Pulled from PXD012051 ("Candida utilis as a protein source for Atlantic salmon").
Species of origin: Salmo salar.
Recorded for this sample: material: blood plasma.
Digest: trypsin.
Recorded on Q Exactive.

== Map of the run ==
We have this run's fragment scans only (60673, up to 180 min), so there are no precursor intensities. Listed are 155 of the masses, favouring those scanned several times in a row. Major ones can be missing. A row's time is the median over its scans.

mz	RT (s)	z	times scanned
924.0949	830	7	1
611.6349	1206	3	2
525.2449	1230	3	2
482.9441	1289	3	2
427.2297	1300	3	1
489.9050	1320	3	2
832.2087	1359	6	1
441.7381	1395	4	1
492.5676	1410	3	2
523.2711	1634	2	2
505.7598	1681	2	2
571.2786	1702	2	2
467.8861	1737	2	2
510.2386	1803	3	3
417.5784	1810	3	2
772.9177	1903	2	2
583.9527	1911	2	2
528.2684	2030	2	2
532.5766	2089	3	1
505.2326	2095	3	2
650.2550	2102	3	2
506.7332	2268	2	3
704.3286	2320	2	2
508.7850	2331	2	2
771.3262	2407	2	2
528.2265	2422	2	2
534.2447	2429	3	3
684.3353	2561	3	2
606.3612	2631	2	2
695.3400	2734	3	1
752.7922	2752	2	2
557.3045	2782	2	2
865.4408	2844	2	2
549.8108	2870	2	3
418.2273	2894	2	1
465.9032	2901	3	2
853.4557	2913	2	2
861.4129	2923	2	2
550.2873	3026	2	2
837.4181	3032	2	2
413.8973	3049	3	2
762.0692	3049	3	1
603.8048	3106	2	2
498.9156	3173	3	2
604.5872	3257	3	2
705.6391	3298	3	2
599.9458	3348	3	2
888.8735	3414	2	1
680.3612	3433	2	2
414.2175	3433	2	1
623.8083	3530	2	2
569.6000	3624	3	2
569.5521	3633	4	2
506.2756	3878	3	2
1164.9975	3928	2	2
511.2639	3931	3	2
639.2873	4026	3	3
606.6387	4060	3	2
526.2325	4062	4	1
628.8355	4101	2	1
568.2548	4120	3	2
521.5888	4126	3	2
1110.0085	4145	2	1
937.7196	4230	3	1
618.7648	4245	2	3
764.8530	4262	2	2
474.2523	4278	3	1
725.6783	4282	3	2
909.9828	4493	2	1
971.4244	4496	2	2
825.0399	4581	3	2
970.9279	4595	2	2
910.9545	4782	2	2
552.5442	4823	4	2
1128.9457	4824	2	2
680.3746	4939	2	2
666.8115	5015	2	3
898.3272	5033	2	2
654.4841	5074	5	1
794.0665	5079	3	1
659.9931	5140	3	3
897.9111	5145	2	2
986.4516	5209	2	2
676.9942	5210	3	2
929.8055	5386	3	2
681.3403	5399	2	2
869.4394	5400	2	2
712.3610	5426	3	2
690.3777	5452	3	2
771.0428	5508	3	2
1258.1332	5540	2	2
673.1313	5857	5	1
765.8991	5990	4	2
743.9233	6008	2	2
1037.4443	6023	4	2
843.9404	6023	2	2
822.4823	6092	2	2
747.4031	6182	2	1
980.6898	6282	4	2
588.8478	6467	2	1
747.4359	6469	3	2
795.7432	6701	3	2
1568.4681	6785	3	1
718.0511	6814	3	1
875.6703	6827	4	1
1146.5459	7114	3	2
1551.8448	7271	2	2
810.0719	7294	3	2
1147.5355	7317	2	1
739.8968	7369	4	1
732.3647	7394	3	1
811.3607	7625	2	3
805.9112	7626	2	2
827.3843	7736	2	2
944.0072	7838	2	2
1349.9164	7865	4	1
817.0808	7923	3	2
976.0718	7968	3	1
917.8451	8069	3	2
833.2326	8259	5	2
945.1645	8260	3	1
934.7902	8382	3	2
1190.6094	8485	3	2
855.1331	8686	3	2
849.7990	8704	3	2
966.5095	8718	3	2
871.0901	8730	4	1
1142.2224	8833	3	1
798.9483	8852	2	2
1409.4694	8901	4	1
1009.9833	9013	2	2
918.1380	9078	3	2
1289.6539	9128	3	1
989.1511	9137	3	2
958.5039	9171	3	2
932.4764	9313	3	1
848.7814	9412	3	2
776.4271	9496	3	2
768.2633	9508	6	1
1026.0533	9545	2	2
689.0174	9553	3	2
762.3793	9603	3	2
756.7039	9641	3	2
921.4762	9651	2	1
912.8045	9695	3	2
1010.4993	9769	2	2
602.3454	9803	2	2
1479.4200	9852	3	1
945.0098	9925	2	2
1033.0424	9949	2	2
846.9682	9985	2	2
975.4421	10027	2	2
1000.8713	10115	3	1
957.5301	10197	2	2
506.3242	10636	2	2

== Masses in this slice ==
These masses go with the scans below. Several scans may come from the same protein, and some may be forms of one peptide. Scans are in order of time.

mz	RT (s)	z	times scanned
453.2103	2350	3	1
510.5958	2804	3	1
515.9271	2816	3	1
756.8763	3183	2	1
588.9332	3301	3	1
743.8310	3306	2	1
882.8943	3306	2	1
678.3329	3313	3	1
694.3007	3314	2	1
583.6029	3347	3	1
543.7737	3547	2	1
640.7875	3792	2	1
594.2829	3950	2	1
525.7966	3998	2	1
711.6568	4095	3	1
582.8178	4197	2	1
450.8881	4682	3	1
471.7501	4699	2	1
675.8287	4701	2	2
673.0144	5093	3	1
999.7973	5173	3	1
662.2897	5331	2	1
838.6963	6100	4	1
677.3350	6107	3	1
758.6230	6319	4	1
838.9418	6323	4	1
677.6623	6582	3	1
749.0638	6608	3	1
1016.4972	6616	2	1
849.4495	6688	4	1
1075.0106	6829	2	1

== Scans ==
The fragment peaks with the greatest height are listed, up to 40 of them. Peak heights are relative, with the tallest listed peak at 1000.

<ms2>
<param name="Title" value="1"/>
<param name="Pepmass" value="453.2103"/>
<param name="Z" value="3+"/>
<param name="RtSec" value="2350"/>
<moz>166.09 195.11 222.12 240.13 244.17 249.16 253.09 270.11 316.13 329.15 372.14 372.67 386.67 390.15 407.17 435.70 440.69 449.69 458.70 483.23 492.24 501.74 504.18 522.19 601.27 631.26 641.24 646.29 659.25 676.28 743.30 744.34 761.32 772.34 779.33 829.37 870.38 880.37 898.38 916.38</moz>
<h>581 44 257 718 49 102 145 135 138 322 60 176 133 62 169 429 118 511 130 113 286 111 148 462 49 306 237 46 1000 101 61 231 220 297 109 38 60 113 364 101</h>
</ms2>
Marked peaks:
m/z 166.09: y1
m/z 240.13: b2-H2O
m/z 270.11: internal PGD
m/z 329.15: y2
m/z 390.15: internal HDH
m/z 407.17: internal PGDH
m/z 449.69: b8-H2O²⁺
m/z 458.70: b8²⁺
m/z 522.19: internal PGDHD
m/z 646.29: b6-H2O
m/z 659.25: internal PGDHDH
m/z 779.33: b7
m/z 898.38: b8-H2O
m/z 916.38: b8
Leading candidate: EKPGDHDHIYF - 0.80 / other - 0.20

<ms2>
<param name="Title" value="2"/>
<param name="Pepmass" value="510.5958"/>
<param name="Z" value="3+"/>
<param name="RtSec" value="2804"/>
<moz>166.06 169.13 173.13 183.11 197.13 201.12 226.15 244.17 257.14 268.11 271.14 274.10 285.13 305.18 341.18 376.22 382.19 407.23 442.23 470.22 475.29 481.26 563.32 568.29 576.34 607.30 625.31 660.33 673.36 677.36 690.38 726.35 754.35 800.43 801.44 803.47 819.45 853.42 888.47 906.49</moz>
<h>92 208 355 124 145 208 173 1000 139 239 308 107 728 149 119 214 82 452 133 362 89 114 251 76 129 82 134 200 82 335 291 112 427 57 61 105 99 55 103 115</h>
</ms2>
Marked peaks:
m/z 169.13: internal PV-CO
m/z 197.13: internal PV
m/z 226.15: y2-H2O
m/z 244.17: y2
m/z 257.14: a2
m/z 271.14: internal VNG
m/z 274.10: internal SGE
m/z 285.13: b2
m/z 341.18: internal PVSG
m/z 382.19: b3
m/z 407.23: y3
m/z 470.22: internal PVSGE
m/z 481.26: b4
m/z 563.32: y5
m/z 607.30: b6-H2O
m/z 625.31: b6
m/z 660.33: y6-NH3
m/z 677.36: y6
m/z 726.35: a7
m/z 754.35: b7
m/z 853.42: b8
Leading candidate: FHPVSGEVNGVYPK - 0.99

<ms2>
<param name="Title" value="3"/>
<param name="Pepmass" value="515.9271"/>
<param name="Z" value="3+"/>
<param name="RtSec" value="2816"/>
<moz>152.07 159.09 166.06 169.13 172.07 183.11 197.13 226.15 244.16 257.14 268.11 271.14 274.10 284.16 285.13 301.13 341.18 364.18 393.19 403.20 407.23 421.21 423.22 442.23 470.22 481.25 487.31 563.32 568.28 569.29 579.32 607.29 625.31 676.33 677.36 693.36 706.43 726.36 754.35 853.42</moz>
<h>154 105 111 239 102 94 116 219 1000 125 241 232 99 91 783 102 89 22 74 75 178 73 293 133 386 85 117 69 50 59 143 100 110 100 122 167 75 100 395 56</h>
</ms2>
Marked peaks: nothing assigned
Leading candidate: unassigned

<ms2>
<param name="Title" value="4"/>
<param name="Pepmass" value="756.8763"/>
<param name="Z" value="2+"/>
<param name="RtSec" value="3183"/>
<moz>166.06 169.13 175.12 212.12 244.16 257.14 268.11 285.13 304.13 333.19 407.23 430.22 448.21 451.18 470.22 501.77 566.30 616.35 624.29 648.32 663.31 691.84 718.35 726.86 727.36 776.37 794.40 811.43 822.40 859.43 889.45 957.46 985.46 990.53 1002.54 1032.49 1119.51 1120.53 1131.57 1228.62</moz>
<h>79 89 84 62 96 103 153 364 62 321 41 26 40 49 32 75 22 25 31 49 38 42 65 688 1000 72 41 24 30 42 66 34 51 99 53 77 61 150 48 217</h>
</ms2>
Marked peaks:
m/z 244.16: y2
m/z 257.14: a2
m/z 285.13: b2
m/z 407.23: y3
m/z 470.22: internal PVSGE
m/z 566.30: y11²⁺
m/z 1032.49: y10
m/z 1131.57: y11
m/z 1228.62: y12
Leading candidate: FHPVSGEVN[Ammonia-loss]GVYPK - 0.35 / other - 0.65

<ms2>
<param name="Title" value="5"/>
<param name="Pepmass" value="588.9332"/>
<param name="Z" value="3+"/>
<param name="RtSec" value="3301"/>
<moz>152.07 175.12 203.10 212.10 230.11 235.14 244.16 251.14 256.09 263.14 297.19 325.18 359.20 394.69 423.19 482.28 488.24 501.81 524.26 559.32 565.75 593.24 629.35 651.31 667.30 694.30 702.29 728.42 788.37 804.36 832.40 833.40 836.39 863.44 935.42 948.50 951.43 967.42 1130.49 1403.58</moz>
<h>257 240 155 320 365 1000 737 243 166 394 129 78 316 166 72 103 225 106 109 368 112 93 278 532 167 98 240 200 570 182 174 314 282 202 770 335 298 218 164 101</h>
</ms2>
Marked peaks:
m/z 175.12: y1
m/z 235.14: a2
m/z 263.14: b2
m/z 359.20: y3
m/z 488.24: y4
m/z 565.75: y8²⁺
m/z 651.31: y5
m/z 702.29: y11²⁺
m/z 804.36: y6
m/z 967.42: y7
m/z 1130.49: y8
m/z 1403.58: y11
Leading candidate: VYVGSEYYH[Oxidation]YESPR - 0.35 / other - 0.65

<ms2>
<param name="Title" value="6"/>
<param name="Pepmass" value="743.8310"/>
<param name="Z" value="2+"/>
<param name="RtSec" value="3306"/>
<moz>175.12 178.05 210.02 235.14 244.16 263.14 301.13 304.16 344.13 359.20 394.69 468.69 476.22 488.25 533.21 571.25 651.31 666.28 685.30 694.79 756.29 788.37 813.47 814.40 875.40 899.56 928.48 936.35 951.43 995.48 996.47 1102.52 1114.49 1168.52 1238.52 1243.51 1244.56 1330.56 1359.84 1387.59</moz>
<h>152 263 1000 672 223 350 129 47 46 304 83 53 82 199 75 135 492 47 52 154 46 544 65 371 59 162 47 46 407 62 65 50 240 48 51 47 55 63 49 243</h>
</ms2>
Marked peaks:
m/z 175.12: y1
m/z 359.20: y3
m/z 394.69: y6²⁺
m/z 476.22: y7²⁺
m/z 488.25: y4
m/z 651.31: y5
m/z 788.37: y6
m/z 951.43: y7
m/z 1114.49: y8
m/z 1330.56: y10
m/z 1387.59: y11
Leading candidate: VGSEYYHYESPR - 0.99

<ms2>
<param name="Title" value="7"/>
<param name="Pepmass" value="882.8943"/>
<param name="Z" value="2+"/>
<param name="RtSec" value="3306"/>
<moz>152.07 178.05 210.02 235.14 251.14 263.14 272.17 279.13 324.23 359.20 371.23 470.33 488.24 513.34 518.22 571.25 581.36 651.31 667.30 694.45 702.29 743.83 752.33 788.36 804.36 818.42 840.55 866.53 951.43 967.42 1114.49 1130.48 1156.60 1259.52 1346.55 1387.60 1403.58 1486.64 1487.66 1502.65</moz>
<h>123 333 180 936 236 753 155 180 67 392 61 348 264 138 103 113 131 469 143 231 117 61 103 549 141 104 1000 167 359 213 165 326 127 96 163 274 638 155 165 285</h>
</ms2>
Compared with scan 6, this peptide measures about 278.13 Da heavier. Shared peaks include scan 6's y3, y4 and y5.
Marked peaks:
m/z 235.14: a2
m/z 263.14: b2
m/z 272.17: y2
m/z 359.20: y3
m/z 488.24: y4
m/z 651.31: y5
m/z 702.29: y11²⁺
m/z 804.36: y6
m/z 967.42: y7
m/z 1114.49: b9
m/z 1130.48: y8
m/z 1259.52: y9
m/z 1346.55: y10
m/z 1403.58: y11
m/z 1502.65: y12
Leading candidate: VYVGSEYYH[Oxidation]YESPR - 0.55 / other - 0.45

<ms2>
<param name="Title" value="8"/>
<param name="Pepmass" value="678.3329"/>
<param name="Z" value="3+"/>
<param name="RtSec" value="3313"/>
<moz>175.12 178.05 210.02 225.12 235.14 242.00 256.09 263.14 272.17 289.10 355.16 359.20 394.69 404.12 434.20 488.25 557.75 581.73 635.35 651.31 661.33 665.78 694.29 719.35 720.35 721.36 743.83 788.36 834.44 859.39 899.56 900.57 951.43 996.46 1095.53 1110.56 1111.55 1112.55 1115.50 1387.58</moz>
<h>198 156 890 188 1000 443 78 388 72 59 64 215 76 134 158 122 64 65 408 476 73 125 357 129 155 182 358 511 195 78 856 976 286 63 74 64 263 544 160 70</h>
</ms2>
Against scan 6, the neutral mass is about 546.33 Da heavier. Shared peaks include that scan's y1, y3, y4, y5, y6, y6²⁺, y7 and y11.
Marked peaks:
m/z 175.12: y1
m/z 272.17: y2
m/z 359.20: y3
m/z 394.69: y6²⁺
m/z 488.25: y4
m/z 557.75: y8²⁺
m/z 651.31: y5
m/z 665.78: y10²⁺
m/z 694.29: y11²⁺
m/z 743.83: y12²⁺
m/z 788.36: y6
m/z 951.43: y7
m/z 1387.58: y11
Leading candidate: GVKVYVGSEYYHYESPR - 0.99

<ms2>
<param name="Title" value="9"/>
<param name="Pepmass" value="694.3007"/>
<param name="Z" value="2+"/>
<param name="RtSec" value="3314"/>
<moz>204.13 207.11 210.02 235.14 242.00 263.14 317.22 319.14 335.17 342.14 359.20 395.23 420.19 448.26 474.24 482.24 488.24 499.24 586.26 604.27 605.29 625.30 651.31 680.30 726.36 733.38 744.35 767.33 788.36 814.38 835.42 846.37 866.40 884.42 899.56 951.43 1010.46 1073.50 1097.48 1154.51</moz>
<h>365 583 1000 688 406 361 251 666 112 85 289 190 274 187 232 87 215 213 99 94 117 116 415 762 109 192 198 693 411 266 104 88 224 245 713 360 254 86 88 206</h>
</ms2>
Against scan 6, the neutral mass is about 99.06 Da lighter. Shared peaks include scan 6's y3, y4, y5, y6 and y7.
Marked peaks:
m/z 359.20: y3
m/z 488.24: y4
m/z 651.31: y5
m/z 788.36: y6
m/z 951.43: y7
Leading candidate: GSEYYHYESPR - 0.90

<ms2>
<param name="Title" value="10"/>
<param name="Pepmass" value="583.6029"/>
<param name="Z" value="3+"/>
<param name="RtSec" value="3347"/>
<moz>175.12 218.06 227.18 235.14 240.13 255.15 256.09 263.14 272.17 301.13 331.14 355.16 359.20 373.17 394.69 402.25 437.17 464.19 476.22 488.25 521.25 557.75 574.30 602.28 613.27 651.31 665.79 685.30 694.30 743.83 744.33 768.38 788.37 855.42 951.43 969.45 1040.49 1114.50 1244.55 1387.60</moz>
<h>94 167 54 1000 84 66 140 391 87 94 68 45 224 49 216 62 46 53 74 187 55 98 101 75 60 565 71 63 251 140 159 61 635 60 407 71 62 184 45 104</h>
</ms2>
Against scan 6, this peptide measures about 262.14 Da heavier. Recurring here: scan 6's y4, y5, y6, y6²⁺, y7, y7²⁺, y8 and y11.
Marked peaks:
m/z 175.12: y1
m/z 235.14: a2
m/z 255.15: y2-NH3
m/z 263.14: b2
m/z 272.17: y2
m/z 301.13: internal YH
m/z 359.20: y3
m/z 373.17: internal VGSE
m/z 394.69: y6²⁺
m/z 437.17: internal GSEY
m/z 464.19: internal YYH
m/z 476.22: y7²⁺
m/z 488.25: y4
m/z 557.75: y8²⁺
m/z 613.27: y9-H2O²⁺
m/z 651.31: y5
m/z 665.79: y10²⁺
m/z 685.30: y11-H2O²⁺
m/z 694.30: y11²⁺
m/z 743.83: y12²⁺
m/z 744.33: y12²⁺ iso1
m/z 788.37: y6
m/z 951.43: y7
m/z 1114.50: y8
m/z 1387.60: y11
Leading candidate: VYVGSEYYHYESPR - 0.99

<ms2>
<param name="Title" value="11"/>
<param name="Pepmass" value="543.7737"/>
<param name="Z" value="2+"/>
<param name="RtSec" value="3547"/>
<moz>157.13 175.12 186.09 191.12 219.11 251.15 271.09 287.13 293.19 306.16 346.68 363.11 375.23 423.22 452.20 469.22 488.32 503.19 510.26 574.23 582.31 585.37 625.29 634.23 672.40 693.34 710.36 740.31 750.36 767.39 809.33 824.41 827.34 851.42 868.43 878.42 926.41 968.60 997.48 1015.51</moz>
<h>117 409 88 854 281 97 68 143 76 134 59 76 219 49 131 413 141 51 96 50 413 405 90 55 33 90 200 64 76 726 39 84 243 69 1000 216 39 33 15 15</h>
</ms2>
Marked peaks:
m/z 175.12: y1
m/z 186.09: internal GQ
m/z 191.12: a2
m/z 219.11: b2
m/z 287.13: internal TGQ
m/z 306.16: y2
m/z 452.20: y3-NH3
m/z 469.22: y3
m/z 582.31: y4
m/z 693.34: y5-NH3
m/z 710.36: y5
m/z 750.36: y6-NH3
m/z 767.39: y6
m/z 868.43: y7
m/z 997.48: y8-H2O
m/z 1015.51: y8
Leading candidate: AFTGQIYMR - 0.99

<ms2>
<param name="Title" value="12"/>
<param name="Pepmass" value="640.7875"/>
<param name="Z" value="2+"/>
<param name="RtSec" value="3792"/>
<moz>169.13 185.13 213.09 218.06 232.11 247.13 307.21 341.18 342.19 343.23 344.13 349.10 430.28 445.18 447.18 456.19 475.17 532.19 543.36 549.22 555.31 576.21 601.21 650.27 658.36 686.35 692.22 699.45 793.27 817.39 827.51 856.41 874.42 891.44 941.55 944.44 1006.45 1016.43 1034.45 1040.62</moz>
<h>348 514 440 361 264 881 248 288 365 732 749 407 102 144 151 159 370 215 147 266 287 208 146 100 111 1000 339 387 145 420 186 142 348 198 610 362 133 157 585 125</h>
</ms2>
Marked peaks:
m/z 247.13: y2
m/z 343.23: b3
m/z 344.13: internal PDM
m/z 349.10: internal MGC[Carbamidomethyl]
m/z 445.18: internal TPDM
m/z 475.17: internal PDMM
m/z 532.19: internal PDMMG
m/z 555.31: b5
m/z 658.36: a6
m/z 686.35: b6
m/z 692.22: internal PDMMGC[Carbamidomethyl]
m/z 817.39: b7
m/z 856.41: b8-H2O
m/z 874.42: b8
m/z 1006.45: a9
m/z 1016.43: b9-H2O
m/z 1034.45: b9
Leading candidate: KITPDMMGC[Carbamidomethyl]VE - 0.99

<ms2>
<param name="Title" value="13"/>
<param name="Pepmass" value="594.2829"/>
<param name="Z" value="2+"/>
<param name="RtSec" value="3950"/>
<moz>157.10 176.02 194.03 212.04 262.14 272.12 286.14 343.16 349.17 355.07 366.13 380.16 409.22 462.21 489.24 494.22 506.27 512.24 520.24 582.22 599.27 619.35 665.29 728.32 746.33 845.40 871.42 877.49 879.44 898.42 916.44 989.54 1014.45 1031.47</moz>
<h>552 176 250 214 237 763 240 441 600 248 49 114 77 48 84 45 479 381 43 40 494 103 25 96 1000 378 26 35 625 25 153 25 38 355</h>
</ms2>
Marked peaks:
m/z 157.10: b2
m/z 262.14: y2
m/z 272.12: b3
m/z 286.14: internal VDA
m/z 343.16: b4
m/z 349.17: y3
m/z 366.13: internal YSD
m/z 494.22: y4-H2O
m/z 512.24: y4
m/z 599.27: y5
m/z 728.32: y6-H2O
m/z 746.33: y6
m/z 845.40: y7
m/z 916.44: y8
m/z 1031.47: y9
Leading candidate: GVDAVFSYSDK - 0.99

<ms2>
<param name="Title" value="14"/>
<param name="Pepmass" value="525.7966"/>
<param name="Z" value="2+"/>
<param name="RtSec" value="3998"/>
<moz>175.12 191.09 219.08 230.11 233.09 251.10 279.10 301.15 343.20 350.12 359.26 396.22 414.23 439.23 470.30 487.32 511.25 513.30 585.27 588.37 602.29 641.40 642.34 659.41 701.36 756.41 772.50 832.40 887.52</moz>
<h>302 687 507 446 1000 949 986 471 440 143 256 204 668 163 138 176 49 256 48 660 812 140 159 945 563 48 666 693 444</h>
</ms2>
Marked peaks:
m/z 230.11: internal TQ
m/z 251.10: a2
m/z 279.10: b2
m/z 301.15: internal ATQ
m/z 343.20: internal TQL
m/z 359.26: y3
m/z 414.23: internal IATQ
m/z 470.30: y4-NH3
m/z 487.32: y4
m/z 588.37: y5
m/z 641.40: y6-H2O
m/z 659.41: y6
m/z 772.50: y7
m/z 887.52: y8
Leading candidate: YDIATQLVK - 0.99

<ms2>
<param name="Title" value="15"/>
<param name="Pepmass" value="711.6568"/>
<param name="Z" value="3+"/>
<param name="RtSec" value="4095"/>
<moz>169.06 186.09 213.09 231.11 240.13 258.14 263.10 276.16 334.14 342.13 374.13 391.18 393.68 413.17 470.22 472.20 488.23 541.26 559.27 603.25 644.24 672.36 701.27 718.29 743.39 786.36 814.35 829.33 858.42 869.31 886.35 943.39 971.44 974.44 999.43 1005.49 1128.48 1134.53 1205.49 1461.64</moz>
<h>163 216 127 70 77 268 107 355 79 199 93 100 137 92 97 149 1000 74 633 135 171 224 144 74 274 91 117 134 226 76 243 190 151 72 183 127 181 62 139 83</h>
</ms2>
Marked peaks:
m/z 169.06: b2-NH3
m/z 186.09: b2
m/z 213.09: internal PD
m/z 258.14: y2-H2O
m/z 263.10: internal FD
m/z 276.16: y2
m/z 334.14: internal FDA
m/z 342.13: internal PDE
m/z 391.18: y3
m/z 413.17: internal APDE
m/z 470.22: y4-H2O
m/z 488.23: y4
m/z 541.26: y5-H2O
m/z 559.27: y5
m/z 644.24: internal PDRC[Carbamidomethyl]D
m/z 672.36: y6
m/z 701.27: internal PDRC[Carbamidomethyl]DG
m/z 743.39: y7
m/z 829.33: b7
m/z 858.42: y8
m/z 869.31: b8-NH3
m/z 886.35: b8
m/z 971.44: a9
m/z 974.44: y17²⁺
m/z 999.43: b9
m/z 1005.49: y9
m/z 1128.48: b10
m/z 1134.53: y10
Leading candidate: ANPDRC[Carbamidomethyl]DGIEFDAIAPDEK - 0.99

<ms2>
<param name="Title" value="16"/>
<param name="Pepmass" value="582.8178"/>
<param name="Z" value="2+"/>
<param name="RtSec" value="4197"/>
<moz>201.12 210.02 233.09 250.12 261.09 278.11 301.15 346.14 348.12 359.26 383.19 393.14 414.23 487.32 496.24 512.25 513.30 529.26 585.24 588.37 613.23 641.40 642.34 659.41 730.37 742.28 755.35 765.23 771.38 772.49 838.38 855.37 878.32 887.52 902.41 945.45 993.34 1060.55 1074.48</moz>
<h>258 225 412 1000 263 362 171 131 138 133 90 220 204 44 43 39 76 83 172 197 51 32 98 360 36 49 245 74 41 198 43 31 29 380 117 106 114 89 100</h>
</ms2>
Relative to scan 14, this peptide measures about 114.04 Da heavier. Shared peaks include that scan's y3, y4, y5, y6, y7 and y8. Shifted by that mass: scan 14's b2 to 393.14 (b3 here).
Marked peaks:
m/z 250.12: a2
m/z 261.09: b2-NH3
m/z 278.11: b2
m/z 301.15: internal ATQ
m/z 359.26: y3
m/z 393.14: b3
m/z 414.23: internal IATQ
m/z 487.32: y4
m/z 588.37: y5
m/z 641.40: y6-H2O
m/z 659.41: y6
m/z 772.49: y7
m/z 887.52: y8
Leading candidate: NYDIATQLVK - 0.99

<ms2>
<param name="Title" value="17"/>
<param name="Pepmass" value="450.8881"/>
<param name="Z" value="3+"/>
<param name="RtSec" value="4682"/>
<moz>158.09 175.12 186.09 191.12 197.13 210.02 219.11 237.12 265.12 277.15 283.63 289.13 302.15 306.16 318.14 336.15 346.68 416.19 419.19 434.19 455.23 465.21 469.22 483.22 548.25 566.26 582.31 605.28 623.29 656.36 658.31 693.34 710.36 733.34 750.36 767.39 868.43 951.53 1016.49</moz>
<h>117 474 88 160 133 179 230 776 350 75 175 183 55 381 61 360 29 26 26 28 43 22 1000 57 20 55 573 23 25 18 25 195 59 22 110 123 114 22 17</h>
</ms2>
Relative to scan 11, the neutral mass is about 264.11 Da heavier. Shared peaks include scan 11's y1, y2, y3, y4, y5, y6 and y7. Moved by the same mass: scan 11's b2 to 483.22 (b4 here).
Marked peaks:
m/z 158.09: y1-NH3
m/z 175.12: y1
m/z 186.09: internal GQ
m/z 191.12: internal AF-CO
m/z 219.11: internal AF
m/z 237.12: a2
m/z 265.12: b2
m/z 277.15: internal IY
m/z 289.13: y2-NH3
m/z 306.16: y2
m/z 318.14: b3-H2O
m/z 336.15: b3
m/z 455.23: a4
m/z 465.21: b4-H2O
m/z 469.22: y3
m/z 483.22: b4
m/z 566.26: b5-H2O
m/z 582.31: y4
m/z 623.29: b6-H2O
m/z 693.34: y5-NH3
m/z 710.36: y5
m/z 750.36: y6-NH3
m/z 767.39: y6
m/z 868.43: y7
Leading candidate: TYAFTGQIYMR - 0.99

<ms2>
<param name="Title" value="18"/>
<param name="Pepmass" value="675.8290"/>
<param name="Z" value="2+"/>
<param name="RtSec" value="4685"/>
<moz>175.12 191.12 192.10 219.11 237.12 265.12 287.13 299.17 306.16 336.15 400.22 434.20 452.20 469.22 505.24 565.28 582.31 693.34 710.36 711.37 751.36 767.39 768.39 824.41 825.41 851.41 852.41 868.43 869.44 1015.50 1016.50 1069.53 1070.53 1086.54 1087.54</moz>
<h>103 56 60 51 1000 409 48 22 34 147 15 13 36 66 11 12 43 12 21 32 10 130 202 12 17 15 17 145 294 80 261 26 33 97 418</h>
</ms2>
The same neutral mass as scan 17, at another charge and at about the same time. The peaks in common include scan 17's b3, y1, y2, y3, y4, y5, y6 and y7.
Marked peaks:
m/z 175.12: y1
m/z 191.12: internal AF-CO
m/z 219.11: internal AF
m/z 237.12: a2
m/z 265.12: b2
m/z 287.13: internal TGQ
m/z 299.17: internal GQI
m/z 306.16: y2
m/z 336.15: b3
m/z 400.22: internal TGQI
m/z 452.20: y3-NH3
m/z 469.22: y3
m/z 565.28: y4-NH3
m/z 582.31: y4
m/z 693.34: y5-NH3
m/z 710.36: y5
m/z 767.39: y6
m/z 851.41: y7-NH3
m/z 868.43: y7
m/z 1015.50: y8
m/z 1086.54: y9
Leading candidate: TYAFTGQIYMR - 0.99

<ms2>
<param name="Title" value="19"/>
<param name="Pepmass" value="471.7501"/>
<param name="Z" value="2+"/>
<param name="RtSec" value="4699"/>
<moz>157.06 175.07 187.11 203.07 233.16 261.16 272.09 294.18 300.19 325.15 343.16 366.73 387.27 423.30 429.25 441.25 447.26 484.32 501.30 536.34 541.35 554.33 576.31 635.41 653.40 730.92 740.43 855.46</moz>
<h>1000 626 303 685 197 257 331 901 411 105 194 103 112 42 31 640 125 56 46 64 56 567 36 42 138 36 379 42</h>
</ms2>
Marked peaks:
m/z 175.07: a2
m/z 187.11: internal SV
m/z 203.07: b2
m/z 233.16: internal LF-CO
m/z 261.16: internal LF
m/z 272.09: b3-H2O
m/z 294.18: y2
m/z 300.19: internal SVL
m/z 441.25: y3
m/z 447.26: internal SVLF
m/z 554.33: y4
m/z 653.40: y5
m/z 740.43: y6
m/z 855.46: y7
Leading candidate: SDSVLFFK - 0.99

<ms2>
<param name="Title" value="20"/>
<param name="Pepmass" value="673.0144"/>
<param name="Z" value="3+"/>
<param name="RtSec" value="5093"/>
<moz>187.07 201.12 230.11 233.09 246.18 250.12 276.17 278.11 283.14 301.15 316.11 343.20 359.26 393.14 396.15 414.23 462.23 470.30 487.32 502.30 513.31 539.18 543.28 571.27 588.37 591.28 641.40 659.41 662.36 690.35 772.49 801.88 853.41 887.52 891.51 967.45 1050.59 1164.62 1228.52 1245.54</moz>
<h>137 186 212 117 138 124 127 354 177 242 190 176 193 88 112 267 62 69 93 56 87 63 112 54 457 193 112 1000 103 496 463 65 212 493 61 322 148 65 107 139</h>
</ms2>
Compared with scan 16, the neutral mass is about 852.40 Da heavier. Recurring here: that scan's y3, y4, y5, y6, y7 and y8. Moved by the same mass: that scan's b3 to 1245.54 (b10 here).
Marked peaks:
m/z 187.07: internal GE
m/z 230.11: internal TQ
m/z 246.18: y2
m/z 250.12: internal YN-CO
m/z 276.17: b2
m/z 278.11: internal YN
m/z 283.14: internal ATQ-H2O
m/z 301.15: internal ATQ
m/z 316.11: internal GEE
m/z 343.20: internal TQL
m/z 359.26: y3
m/z 393.14: internal NYD
m/z 414.23: internal IATQ
m/z 462.23: b4
m/z 470.30: y4-NH3
m/z 487.32: y4
m/z 588.37: y5
m/z 591.28: b5
m/z 641.40: y6-H2O
m/z 659.41: y6
m/z 690.35: b6
m/z 772.49: y7
m/z 853.41: b7
m/z 887.52: y8
m/z 967.45: b8
m/z 1050.59: y9
m/z 1164.62: y10
m/z 1228.52: b10-NH3
m/z 1245.54: b10
Leading candidate: FKGEEVYNYDIATQLVK - 0.99

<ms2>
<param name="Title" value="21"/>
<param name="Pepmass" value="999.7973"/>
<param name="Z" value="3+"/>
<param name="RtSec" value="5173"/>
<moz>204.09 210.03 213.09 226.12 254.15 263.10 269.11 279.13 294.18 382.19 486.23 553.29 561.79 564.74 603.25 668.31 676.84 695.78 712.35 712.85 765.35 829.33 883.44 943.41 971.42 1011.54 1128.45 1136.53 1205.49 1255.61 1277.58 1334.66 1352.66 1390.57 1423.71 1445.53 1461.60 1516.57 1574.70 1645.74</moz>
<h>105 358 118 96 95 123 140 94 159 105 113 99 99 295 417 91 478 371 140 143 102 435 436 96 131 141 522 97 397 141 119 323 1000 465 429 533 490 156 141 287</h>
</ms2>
Against scan 15, the neutral mass is about 864.42 Da heavier. Recurring here: scan 15's b7. Moved by the same mass: that scan's y3 to 1255.61 (y10 here), y4 to 1352.66 (y11 here), y5 to 1423.71 (y12 here).
Marked peaks:
m/z 213.09: internal PD
m/z 263.10: internal FD
m/z 294.18: y2
m/z 561.79: y9-H2O²⁺
m/z 564.74: b10²⁺
m/z 668.31: y11-NH3²⁺
m/z 676.84: y11²⁺
m/z 695.78: b12²⁺
m/z 712.35: y12²⁺
m/z 712.85: y12²⁺ iso1
m/z 829.33: b7
m/z 883.44: y7
m/z 1011.54: y8
m/z 1255.61: y10
m/z 1334.66: y11-H2O
m/z 1352.66: y11
m/z 1390.57: b12
m/z 1423.71: y12
m/z 1461.60: b13
m/z 1574.70: b14
m/z 1645.74: b15
Leading candidate: ANPDRC[Carbamidomethyl]DGIEFDAIAPDEKGHTFFFK - 0.90

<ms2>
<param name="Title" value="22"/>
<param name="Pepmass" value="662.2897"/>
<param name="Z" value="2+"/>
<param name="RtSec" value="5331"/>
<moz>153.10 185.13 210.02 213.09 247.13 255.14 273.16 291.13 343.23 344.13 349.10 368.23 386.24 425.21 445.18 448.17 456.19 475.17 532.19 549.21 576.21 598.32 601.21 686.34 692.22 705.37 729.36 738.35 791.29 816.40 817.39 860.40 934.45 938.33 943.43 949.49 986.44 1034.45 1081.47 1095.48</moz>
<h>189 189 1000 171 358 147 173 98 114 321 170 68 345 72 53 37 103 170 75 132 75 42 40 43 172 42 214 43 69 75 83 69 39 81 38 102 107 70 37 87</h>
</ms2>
Compared with scan 12, the neutral mass is about 43.00 Da heavier. Recurring here: that scan's y2. Shifted by that mass: that scan's b3 to 386.24, b5 to 598.32, b6 to 729.36, b7 to 860.40.
Marked peaks:
m/z 247.13: y2
m/z 344.13: internal PDM
m/z 349.10: internal MGC[Carbamidomethyl]
m/z 368.23: b3-H2O
m/z 386.24: b3
m/z 445.18: internal TPDM
m/z 448.17: internal MGC[Carbamidomethyl]V
m/z 475.17: internal PDMM
m/z 532.19: internal PDMMG
m/z 598.32: b5
m/z 692.22: internal PDMMGC[Carbamidomethyl]
m/z 729.36: b6
m/z 860.40: b7
m/z 938.33: y8
Leading candidate: [Carbamyl]-KITPDMMGC[Carbamidomethyl]VE - 0.80 / other - 0.20

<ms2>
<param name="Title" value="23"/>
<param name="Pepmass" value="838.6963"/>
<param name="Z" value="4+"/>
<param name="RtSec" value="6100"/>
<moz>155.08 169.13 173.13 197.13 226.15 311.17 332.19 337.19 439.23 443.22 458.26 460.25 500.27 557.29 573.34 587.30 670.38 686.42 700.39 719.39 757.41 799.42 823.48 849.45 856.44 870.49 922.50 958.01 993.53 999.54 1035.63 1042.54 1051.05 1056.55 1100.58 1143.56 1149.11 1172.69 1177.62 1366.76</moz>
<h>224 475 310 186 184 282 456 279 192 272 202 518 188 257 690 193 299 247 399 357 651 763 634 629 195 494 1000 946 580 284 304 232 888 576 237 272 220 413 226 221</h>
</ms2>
Marked peaks:
m/z 155.08: internal GP
m/z 169.13: internal PV-CO
m/z 173.13: a2
m/z 197.13: internal PV
m/z 311.17: internal PVN
m/z 332.19: y3
m/z 443.22: y4-NH3
m/z 458.26: b4
m/z 460.25: y4
m/z 500.27: b9²⁺
m/z 573.34: y5
m/z 587.30: b5
m/z 686.42: y6
m/z 700.39: b6
m/z 757.41: b7
m/z 799.42: y14²⁺
m/z 823.48: y7
m/z 870.49: b8
m/z 922.50: y16²⁺
m/z 958.01: y17²⁺
m/z 993.53: y18²⁺
m/z 999.54: b9
m/z 1035.63: y9
m/z 1056.55: b10
m/z 1172.69: y10
m/z 1366.76: y12
Leading candidate: SLKEELGIEGPVNAAFVC[Carbamidomethyl]AGHHIVHIIQGQK - 0.99

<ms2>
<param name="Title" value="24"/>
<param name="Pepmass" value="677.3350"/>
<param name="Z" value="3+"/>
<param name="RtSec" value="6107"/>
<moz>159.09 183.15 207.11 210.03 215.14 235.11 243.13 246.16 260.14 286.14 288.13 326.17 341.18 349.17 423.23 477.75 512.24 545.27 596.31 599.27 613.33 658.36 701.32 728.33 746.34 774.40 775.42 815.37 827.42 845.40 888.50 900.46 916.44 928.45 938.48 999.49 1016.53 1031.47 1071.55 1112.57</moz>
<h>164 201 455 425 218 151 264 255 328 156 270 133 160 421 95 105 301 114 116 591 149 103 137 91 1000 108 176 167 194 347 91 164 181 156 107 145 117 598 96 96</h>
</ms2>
Relative to scan 13, this peptide measures about 842.43 Da heavier. The peaks in common include that scan's y3, y4, y5, y6, y7, y8 and y9.
Marked peaks:
m/z 159.09: Imm-W
m/z 207.11: internal FS-CO
m/z 215.14: internal EL-CO
m/z 235.11: internal FS
m/z 243.13: internal EL
m/z 260.14: a2
m/z 286.14: internal VDA
m/z 288.13: b2
m/z 349.17: y3
m/z 512.24: y4
m/z 545.27: b4
m/z 599.27: y5
m/z 658.36: b5
m/z 728.33: y6-H2O
m/z 746.34: y6
m/z 845.40: y7
m/z 900.46: b8
m/z 916.44: y8
m/z 1031.47: y9
Leading candidate: TWKELANGVDAVFSYSDK - 0.99

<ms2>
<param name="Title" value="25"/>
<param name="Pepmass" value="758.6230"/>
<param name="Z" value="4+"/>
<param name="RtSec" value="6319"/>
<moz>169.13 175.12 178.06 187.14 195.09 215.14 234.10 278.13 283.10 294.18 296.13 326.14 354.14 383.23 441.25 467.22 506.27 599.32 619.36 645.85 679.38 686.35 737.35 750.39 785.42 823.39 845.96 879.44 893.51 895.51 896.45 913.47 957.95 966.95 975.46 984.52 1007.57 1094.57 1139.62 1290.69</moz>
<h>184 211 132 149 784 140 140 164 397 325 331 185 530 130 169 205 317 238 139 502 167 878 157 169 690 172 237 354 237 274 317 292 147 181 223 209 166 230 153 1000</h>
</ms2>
Marked peaks:
m/z 195.09: b2
m/z 278.13: b3-H2O
m/z 294.18: y2
m/z 296.13: b3
m/z 441.25: y3
m/z 599.32: y5
m/z 686.35: y6
m/z 737.35: b6
m/z 785.42: y7
m/z 896.45: y8-NH3
m/z 913.47: y8
m/z 966.95: b17-NH3²⁺
m/z 975.46: b17²⁺
m/z 984.52: y9
Leading candidate: GHTFFFKGDHLWNGFTGPAQVSSAFFK at M+1 - 0.80 / GHTFFFKGDHLWN[Deamidated]GFTGPAQVSSAFFK - 0.05

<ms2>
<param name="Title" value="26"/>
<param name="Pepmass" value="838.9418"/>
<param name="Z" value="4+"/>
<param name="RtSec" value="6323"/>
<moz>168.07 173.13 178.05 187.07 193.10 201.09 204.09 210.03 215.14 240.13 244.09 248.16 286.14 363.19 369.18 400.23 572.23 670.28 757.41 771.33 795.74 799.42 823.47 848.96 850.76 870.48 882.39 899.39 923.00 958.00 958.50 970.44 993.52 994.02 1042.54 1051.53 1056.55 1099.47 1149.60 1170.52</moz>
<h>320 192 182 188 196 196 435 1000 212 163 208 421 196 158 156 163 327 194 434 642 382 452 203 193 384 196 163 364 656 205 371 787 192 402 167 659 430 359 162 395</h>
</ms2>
Compared with scan 23, this peptide measures about 0.98 Da heavier. Recurring here: scan 23's b7, b8, b10, y7, y14²⁺, y17²⁺ and y18²⁺.
Marked peaks:
m/z 173.13: a2
m/z 369.18: internal GPVN[Deamidated]
m/z 757.41: b7
m/z 799.42: y14²⁺
m/z 823.47: y7
m/z 848.96: y15²⁺
m/z 870.48: b8
m/z 958.00: y17²⁺
m/z 958.50: y17²⁺ iso1
m/z 993.52: y18²⁺
m/z 994.02: y18²⁺ iso1
m/z 1042.54: y19-NH3²⁺
m/z 1051.53: y29³⁺
m/z 1056.55: b10
Leading candidate: SLKEELGIEGPVN[Deamidated]AAFVC[Carbamidomethyl]AGHHIVHIIQGQK - 0.60 / SLKEELGIEGPVNAAFVC[Carbamidomethyl]AGHHIVHIIQGQK at M+1 - 0.15 / other - 0.25

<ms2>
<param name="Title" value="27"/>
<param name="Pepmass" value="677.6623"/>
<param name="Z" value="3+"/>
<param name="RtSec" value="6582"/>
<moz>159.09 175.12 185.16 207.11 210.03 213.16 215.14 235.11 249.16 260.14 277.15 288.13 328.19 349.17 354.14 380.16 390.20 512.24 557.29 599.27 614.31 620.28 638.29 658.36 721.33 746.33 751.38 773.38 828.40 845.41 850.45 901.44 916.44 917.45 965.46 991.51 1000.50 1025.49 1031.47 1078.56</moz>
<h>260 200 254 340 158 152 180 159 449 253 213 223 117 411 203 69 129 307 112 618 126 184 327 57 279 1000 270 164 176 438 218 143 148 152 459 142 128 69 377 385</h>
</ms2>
Against scan 24, the neutral mass is about 0.98 Da heavier. The peaks in common include scan 24's b5, y3, y4, y5, y6, y7, y8 and y9. Shifted by that mass: scan 24's b8 to 901.44.
Marked peaks:
m/z 159.09: Imm-W
m/z 207.11: internal FS-CO
m/z 235.11: internal FS
m/z 260.14: a2
m/z 288.13: b2
m/z 349.17: y3
m/z 512.24: y4
m/z 599.27: y5
m/z 658.36: b5
m/z 746.33: y6
m/z 751.38: b14-H2O²⁺
m/z 845.41: y7
m/z 901.44: b8
m/z 916.44: y8
m/z 917.45: y8 iso1
m/z 965.46: y17²⁺
m/z 1000.50: b9
m/z 1031.47: y9
Leading candidate: TWKELAN[Deamidated]GVDAVFSYSDK - 0.95

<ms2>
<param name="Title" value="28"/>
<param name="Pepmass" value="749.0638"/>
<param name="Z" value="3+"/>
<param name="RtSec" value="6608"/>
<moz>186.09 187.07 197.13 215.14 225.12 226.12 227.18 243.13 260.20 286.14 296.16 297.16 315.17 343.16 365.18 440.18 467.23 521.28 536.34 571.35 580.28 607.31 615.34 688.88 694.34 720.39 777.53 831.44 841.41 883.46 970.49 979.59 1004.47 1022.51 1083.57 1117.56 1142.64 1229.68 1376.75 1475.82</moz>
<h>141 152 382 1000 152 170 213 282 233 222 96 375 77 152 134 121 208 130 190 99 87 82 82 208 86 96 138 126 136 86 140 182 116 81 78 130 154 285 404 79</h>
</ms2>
Marked peaks:
m/z 186.09: internal AN
m/z 187.07: internal DA
m/z 215.14: a2
m/z 225.12: b2-H2O
m/z 227.18: internal II
m/z 243.13: b2
m/z 260.20: y2
m/z 286.14: internal VDA
m/z 296.16: b3-H2O
m/z 343.16: internal GVDA
m/z 467.23: b5-H2O
m/z 536.34: y4
m/z 615.34: y10²⁺
m/z 688.88: y11²⁺
m/z 777.53: y6
m/z 831.44: y14²⁺
m/z 979.59: y8
m/z 1142.64: y9
m/z 1229.68: y10
m/z 1376.75: y11
m/z 1475.82: y12
Leading candidate: ELANGVDAVFSYSDKIYIIK - 0.99

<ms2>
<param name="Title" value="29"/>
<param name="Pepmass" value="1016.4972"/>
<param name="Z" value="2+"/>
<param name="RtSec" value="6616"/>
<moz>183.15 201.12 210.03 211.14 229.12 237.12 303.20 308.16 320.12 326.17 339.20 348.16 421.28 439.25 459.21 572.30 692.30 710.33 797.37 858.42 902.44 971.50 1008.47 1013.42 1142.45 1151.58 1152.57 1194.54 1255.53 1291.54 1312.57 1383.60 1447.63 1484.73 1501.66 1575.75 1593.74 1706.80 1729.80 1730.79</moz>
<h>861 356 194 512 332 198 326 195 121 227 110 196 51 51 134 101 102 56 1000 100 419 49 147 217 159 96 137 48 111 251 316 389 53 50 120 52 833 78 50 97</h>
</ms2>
Marked peaks:
m/z 183.15: internal PL-CO
m/z 201.12: a2
m/z 211.14: internal PL
m/z 229.12: b2
m/z 303.20: y3
m/z 308.16: b3-H2O
m/z 326.17: b3
m/z 339.20: internal PIAG
m/z 439.25: b4
m/z 572.30: y6
m/z 692.30: y14²⁺
m/z 797.37: y16²⁺
m/z 902.44: y18²⁺
m/z 1142.45: y11
m/z 1255.53: y12
m/z 1312.57: y13
m/z 1383.60: y14
m/z 1575.75: y16-H2O
m/z 1593.74: y16
m/z 1706.80: y17
m/z 1729.80: b17
Leading candidate: EVPLPIAGIEAGMC[Carbamidomethyl]GPDGVK plus a sodium ion in place of a proton (+21.982 Da), site not determined - 0.40 / other - 0.60

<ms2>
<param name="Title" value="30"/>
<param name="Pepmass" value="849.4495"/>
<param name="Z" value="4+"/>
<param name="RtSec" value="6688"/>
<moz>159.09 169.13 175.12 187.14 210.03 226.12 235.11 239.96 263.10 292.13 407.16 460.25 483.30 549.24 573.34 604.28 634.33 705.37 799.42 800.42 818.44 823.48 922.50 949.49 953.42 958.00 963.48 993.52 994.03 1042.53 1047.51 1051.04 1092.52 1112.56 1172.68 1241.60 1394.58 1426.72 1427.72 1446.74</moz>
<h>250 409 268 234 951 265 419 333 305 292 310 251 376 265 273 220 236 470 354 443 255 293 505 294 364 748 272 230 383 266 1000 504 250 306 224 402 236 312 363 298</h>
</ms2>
Marked peaks:
m/z 226.12: b2-H2O
m/z 460.25: y4
m/z 573.34: y5
m/z 705.37: b13²⁺
m/z 799.42: y14²⁺
m/z 800.42: b7
m/z 823.48: y7
m/z 922.50: y16²⁺
m/z 949.49: y17-NH3²⁺
m/z 958.00: y17²⁺
m/z 993.52: y18²⁺
m/z 1042.53: b9
m/z 1172.68: y10
Leading candidate: [Carbamyl]-SLKEELGIEGPVNAAFVC[Carbamidomethyl]AGHHIVHIIQGQK - 0.40 / other - 0.60

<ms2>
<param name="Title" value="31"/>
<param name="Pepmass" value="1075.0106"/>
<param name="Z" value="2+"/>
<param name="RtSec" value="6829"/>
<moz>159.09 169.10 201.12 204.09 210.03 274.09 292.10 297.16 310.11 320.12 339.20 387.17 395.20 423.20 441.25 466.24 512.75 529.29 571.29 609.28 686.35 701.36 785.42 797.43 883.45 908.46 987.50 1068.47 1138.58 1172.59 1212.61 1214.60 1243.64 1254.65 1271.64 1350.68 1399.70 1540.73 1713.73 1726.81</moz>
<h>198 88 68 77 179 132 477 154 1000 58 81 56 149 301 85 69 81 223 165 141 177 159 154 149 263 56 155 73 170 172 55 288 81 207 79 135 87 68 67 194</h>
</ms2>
Marked peaks:
m/z 159.09: Imm-W
m/z 169.10: internal PA
m/z 292.10: b3-H2O
m/z 297.16: internal PAQ
m/z 310.11: b3
m/z 395.20: a4
m/z 423.20: b4
m/z 441.25: y3
m/z 609.28: b5
m/z 686.35: y6
m/z 785.42: y7
m/z 1068.47: b10
m/z 1138.58: y11
m/z 1540.73: y15
m/z 1726.81: y16
Leading candidate: GDHLWN[Ammonia-loss]GFTGPAQVSSAFFK - 0.35 / other - 0.65

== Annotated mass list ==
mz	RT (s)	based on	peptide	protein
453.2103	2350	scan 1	EKPGDHDHIYF (uncertain)	hpxb, if the peptide is right
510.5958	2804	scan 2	FHPVSGEVNGVYPK	hpxb
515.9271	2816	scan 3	no label	-
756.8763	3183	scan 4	FHPVSGEVN[Ammonia-loss]GVYPK (only a guess)	hpxb, if the peptide is right
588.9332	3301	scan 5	VYVGSEYYH[Oxidation]YESPR (only a guess)	hpxb, if the peptide is right
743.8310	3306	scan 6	VGSEYYHYESPR	hpxb
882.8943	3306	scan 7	VYVGSEYYH[Oxidation]YESPR (uncertain)	hpxb, if the peptide is right
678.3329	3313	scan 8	GVKVYVGSEYYHYESPR	hpxb
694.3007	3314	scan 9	GSEYYHYESPR	hpxb
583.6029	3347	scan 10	VYVGSEYYHYESPR	hpxb
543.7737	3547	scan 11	AFTGQIYMR	hpxb
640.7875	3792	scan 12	KITPDMMGC[Carbamidomethyl]VE	hpxb
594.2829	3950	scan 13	GVDAVFSYSDK	hpxb
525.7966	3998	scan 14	YDIATQLVK	hpxb
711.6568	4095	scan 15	ANPDRC[Carbamidomethyl]DGIEFDAIAPDEK	hpxb
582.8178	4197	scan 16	NYDIATQLVK	hpxb
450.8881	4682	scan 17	TYAFTGQIYMR	hpxb
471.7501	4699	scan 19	SDSVLFFK	hpxb
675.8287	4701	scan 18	TYAFTGQIYMR	hpxb
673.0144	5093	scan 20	FKGEEVYNYDIATQLVK	hpxb
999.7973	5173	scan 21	ANPDRC[Carbamidomethyl]DGIEFDAIAPDEKGHTFFFK	hpxb
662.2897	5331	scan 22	[Carbamyl]-KITPDMMGC[Carbamidomethyl]VE (uncertain)	hpxb, if the peptide is right
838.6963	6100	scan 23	SLKEELGIEGPVNAAFVC[Carbamidomethyl]AGHHIVHIIQGQK	hpxb
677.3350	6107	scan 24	TWKELANGVDAVFSYSDK	hpxb
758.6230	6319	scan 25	GHTFFFKGDHLWNGFTGPAQVSSAFFK at M+1 (uncertain)	hpxb
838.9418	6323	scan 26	SLKEELGIEGPVN[Deamidated]AAFVC[Carbamidomethyl]AGHHIVHIIQGQK (uncertain)	hpxb, if the peptide is right
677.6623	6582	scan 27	TWKELAN[Deamidated]GVDAVFSYSDK	hpxb
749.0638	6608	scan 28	ELANGVDAVFSYSDKIYIIK	hpxb
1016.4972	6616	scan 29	EVPLPIAGIEAGMC[Carbamidomethyl]GPDGVK plus a sodium ion in place of a proton (+21.982 Da), site not determined (only a guess)	hpxb, if the peptide is right
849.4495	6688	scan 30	[Carbamyl]-SLKEELGIEGPVNAAFVC[Carbamidomethyl]AGHHIVHIIQGQK (only a guess)	hpxb, if the peptide is right
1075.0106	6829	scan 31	GDHLWN[Ammonia-loss]GFTGPAQVSSAFFK (only a guess)	hpxb, if the peptide is right

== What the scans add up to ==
- Scans 2, 6, 8, 9, 10, 11, 12, 13, 14, 15, 16, 17, 18, 19, 20, 21, 23, 24, 25, 27 and 28: 19 peptides of Hemopexin (hpxb, A0A1S3MVQ2). These scans cover residues 43-88, 165-187, 218-231, 268-278, 294-316, 338-368, 401-417 and 430-440 of its 440 residues. Scans 1, 4, 5, 7, 22, 26, 29, 30 and 31 may belong here too.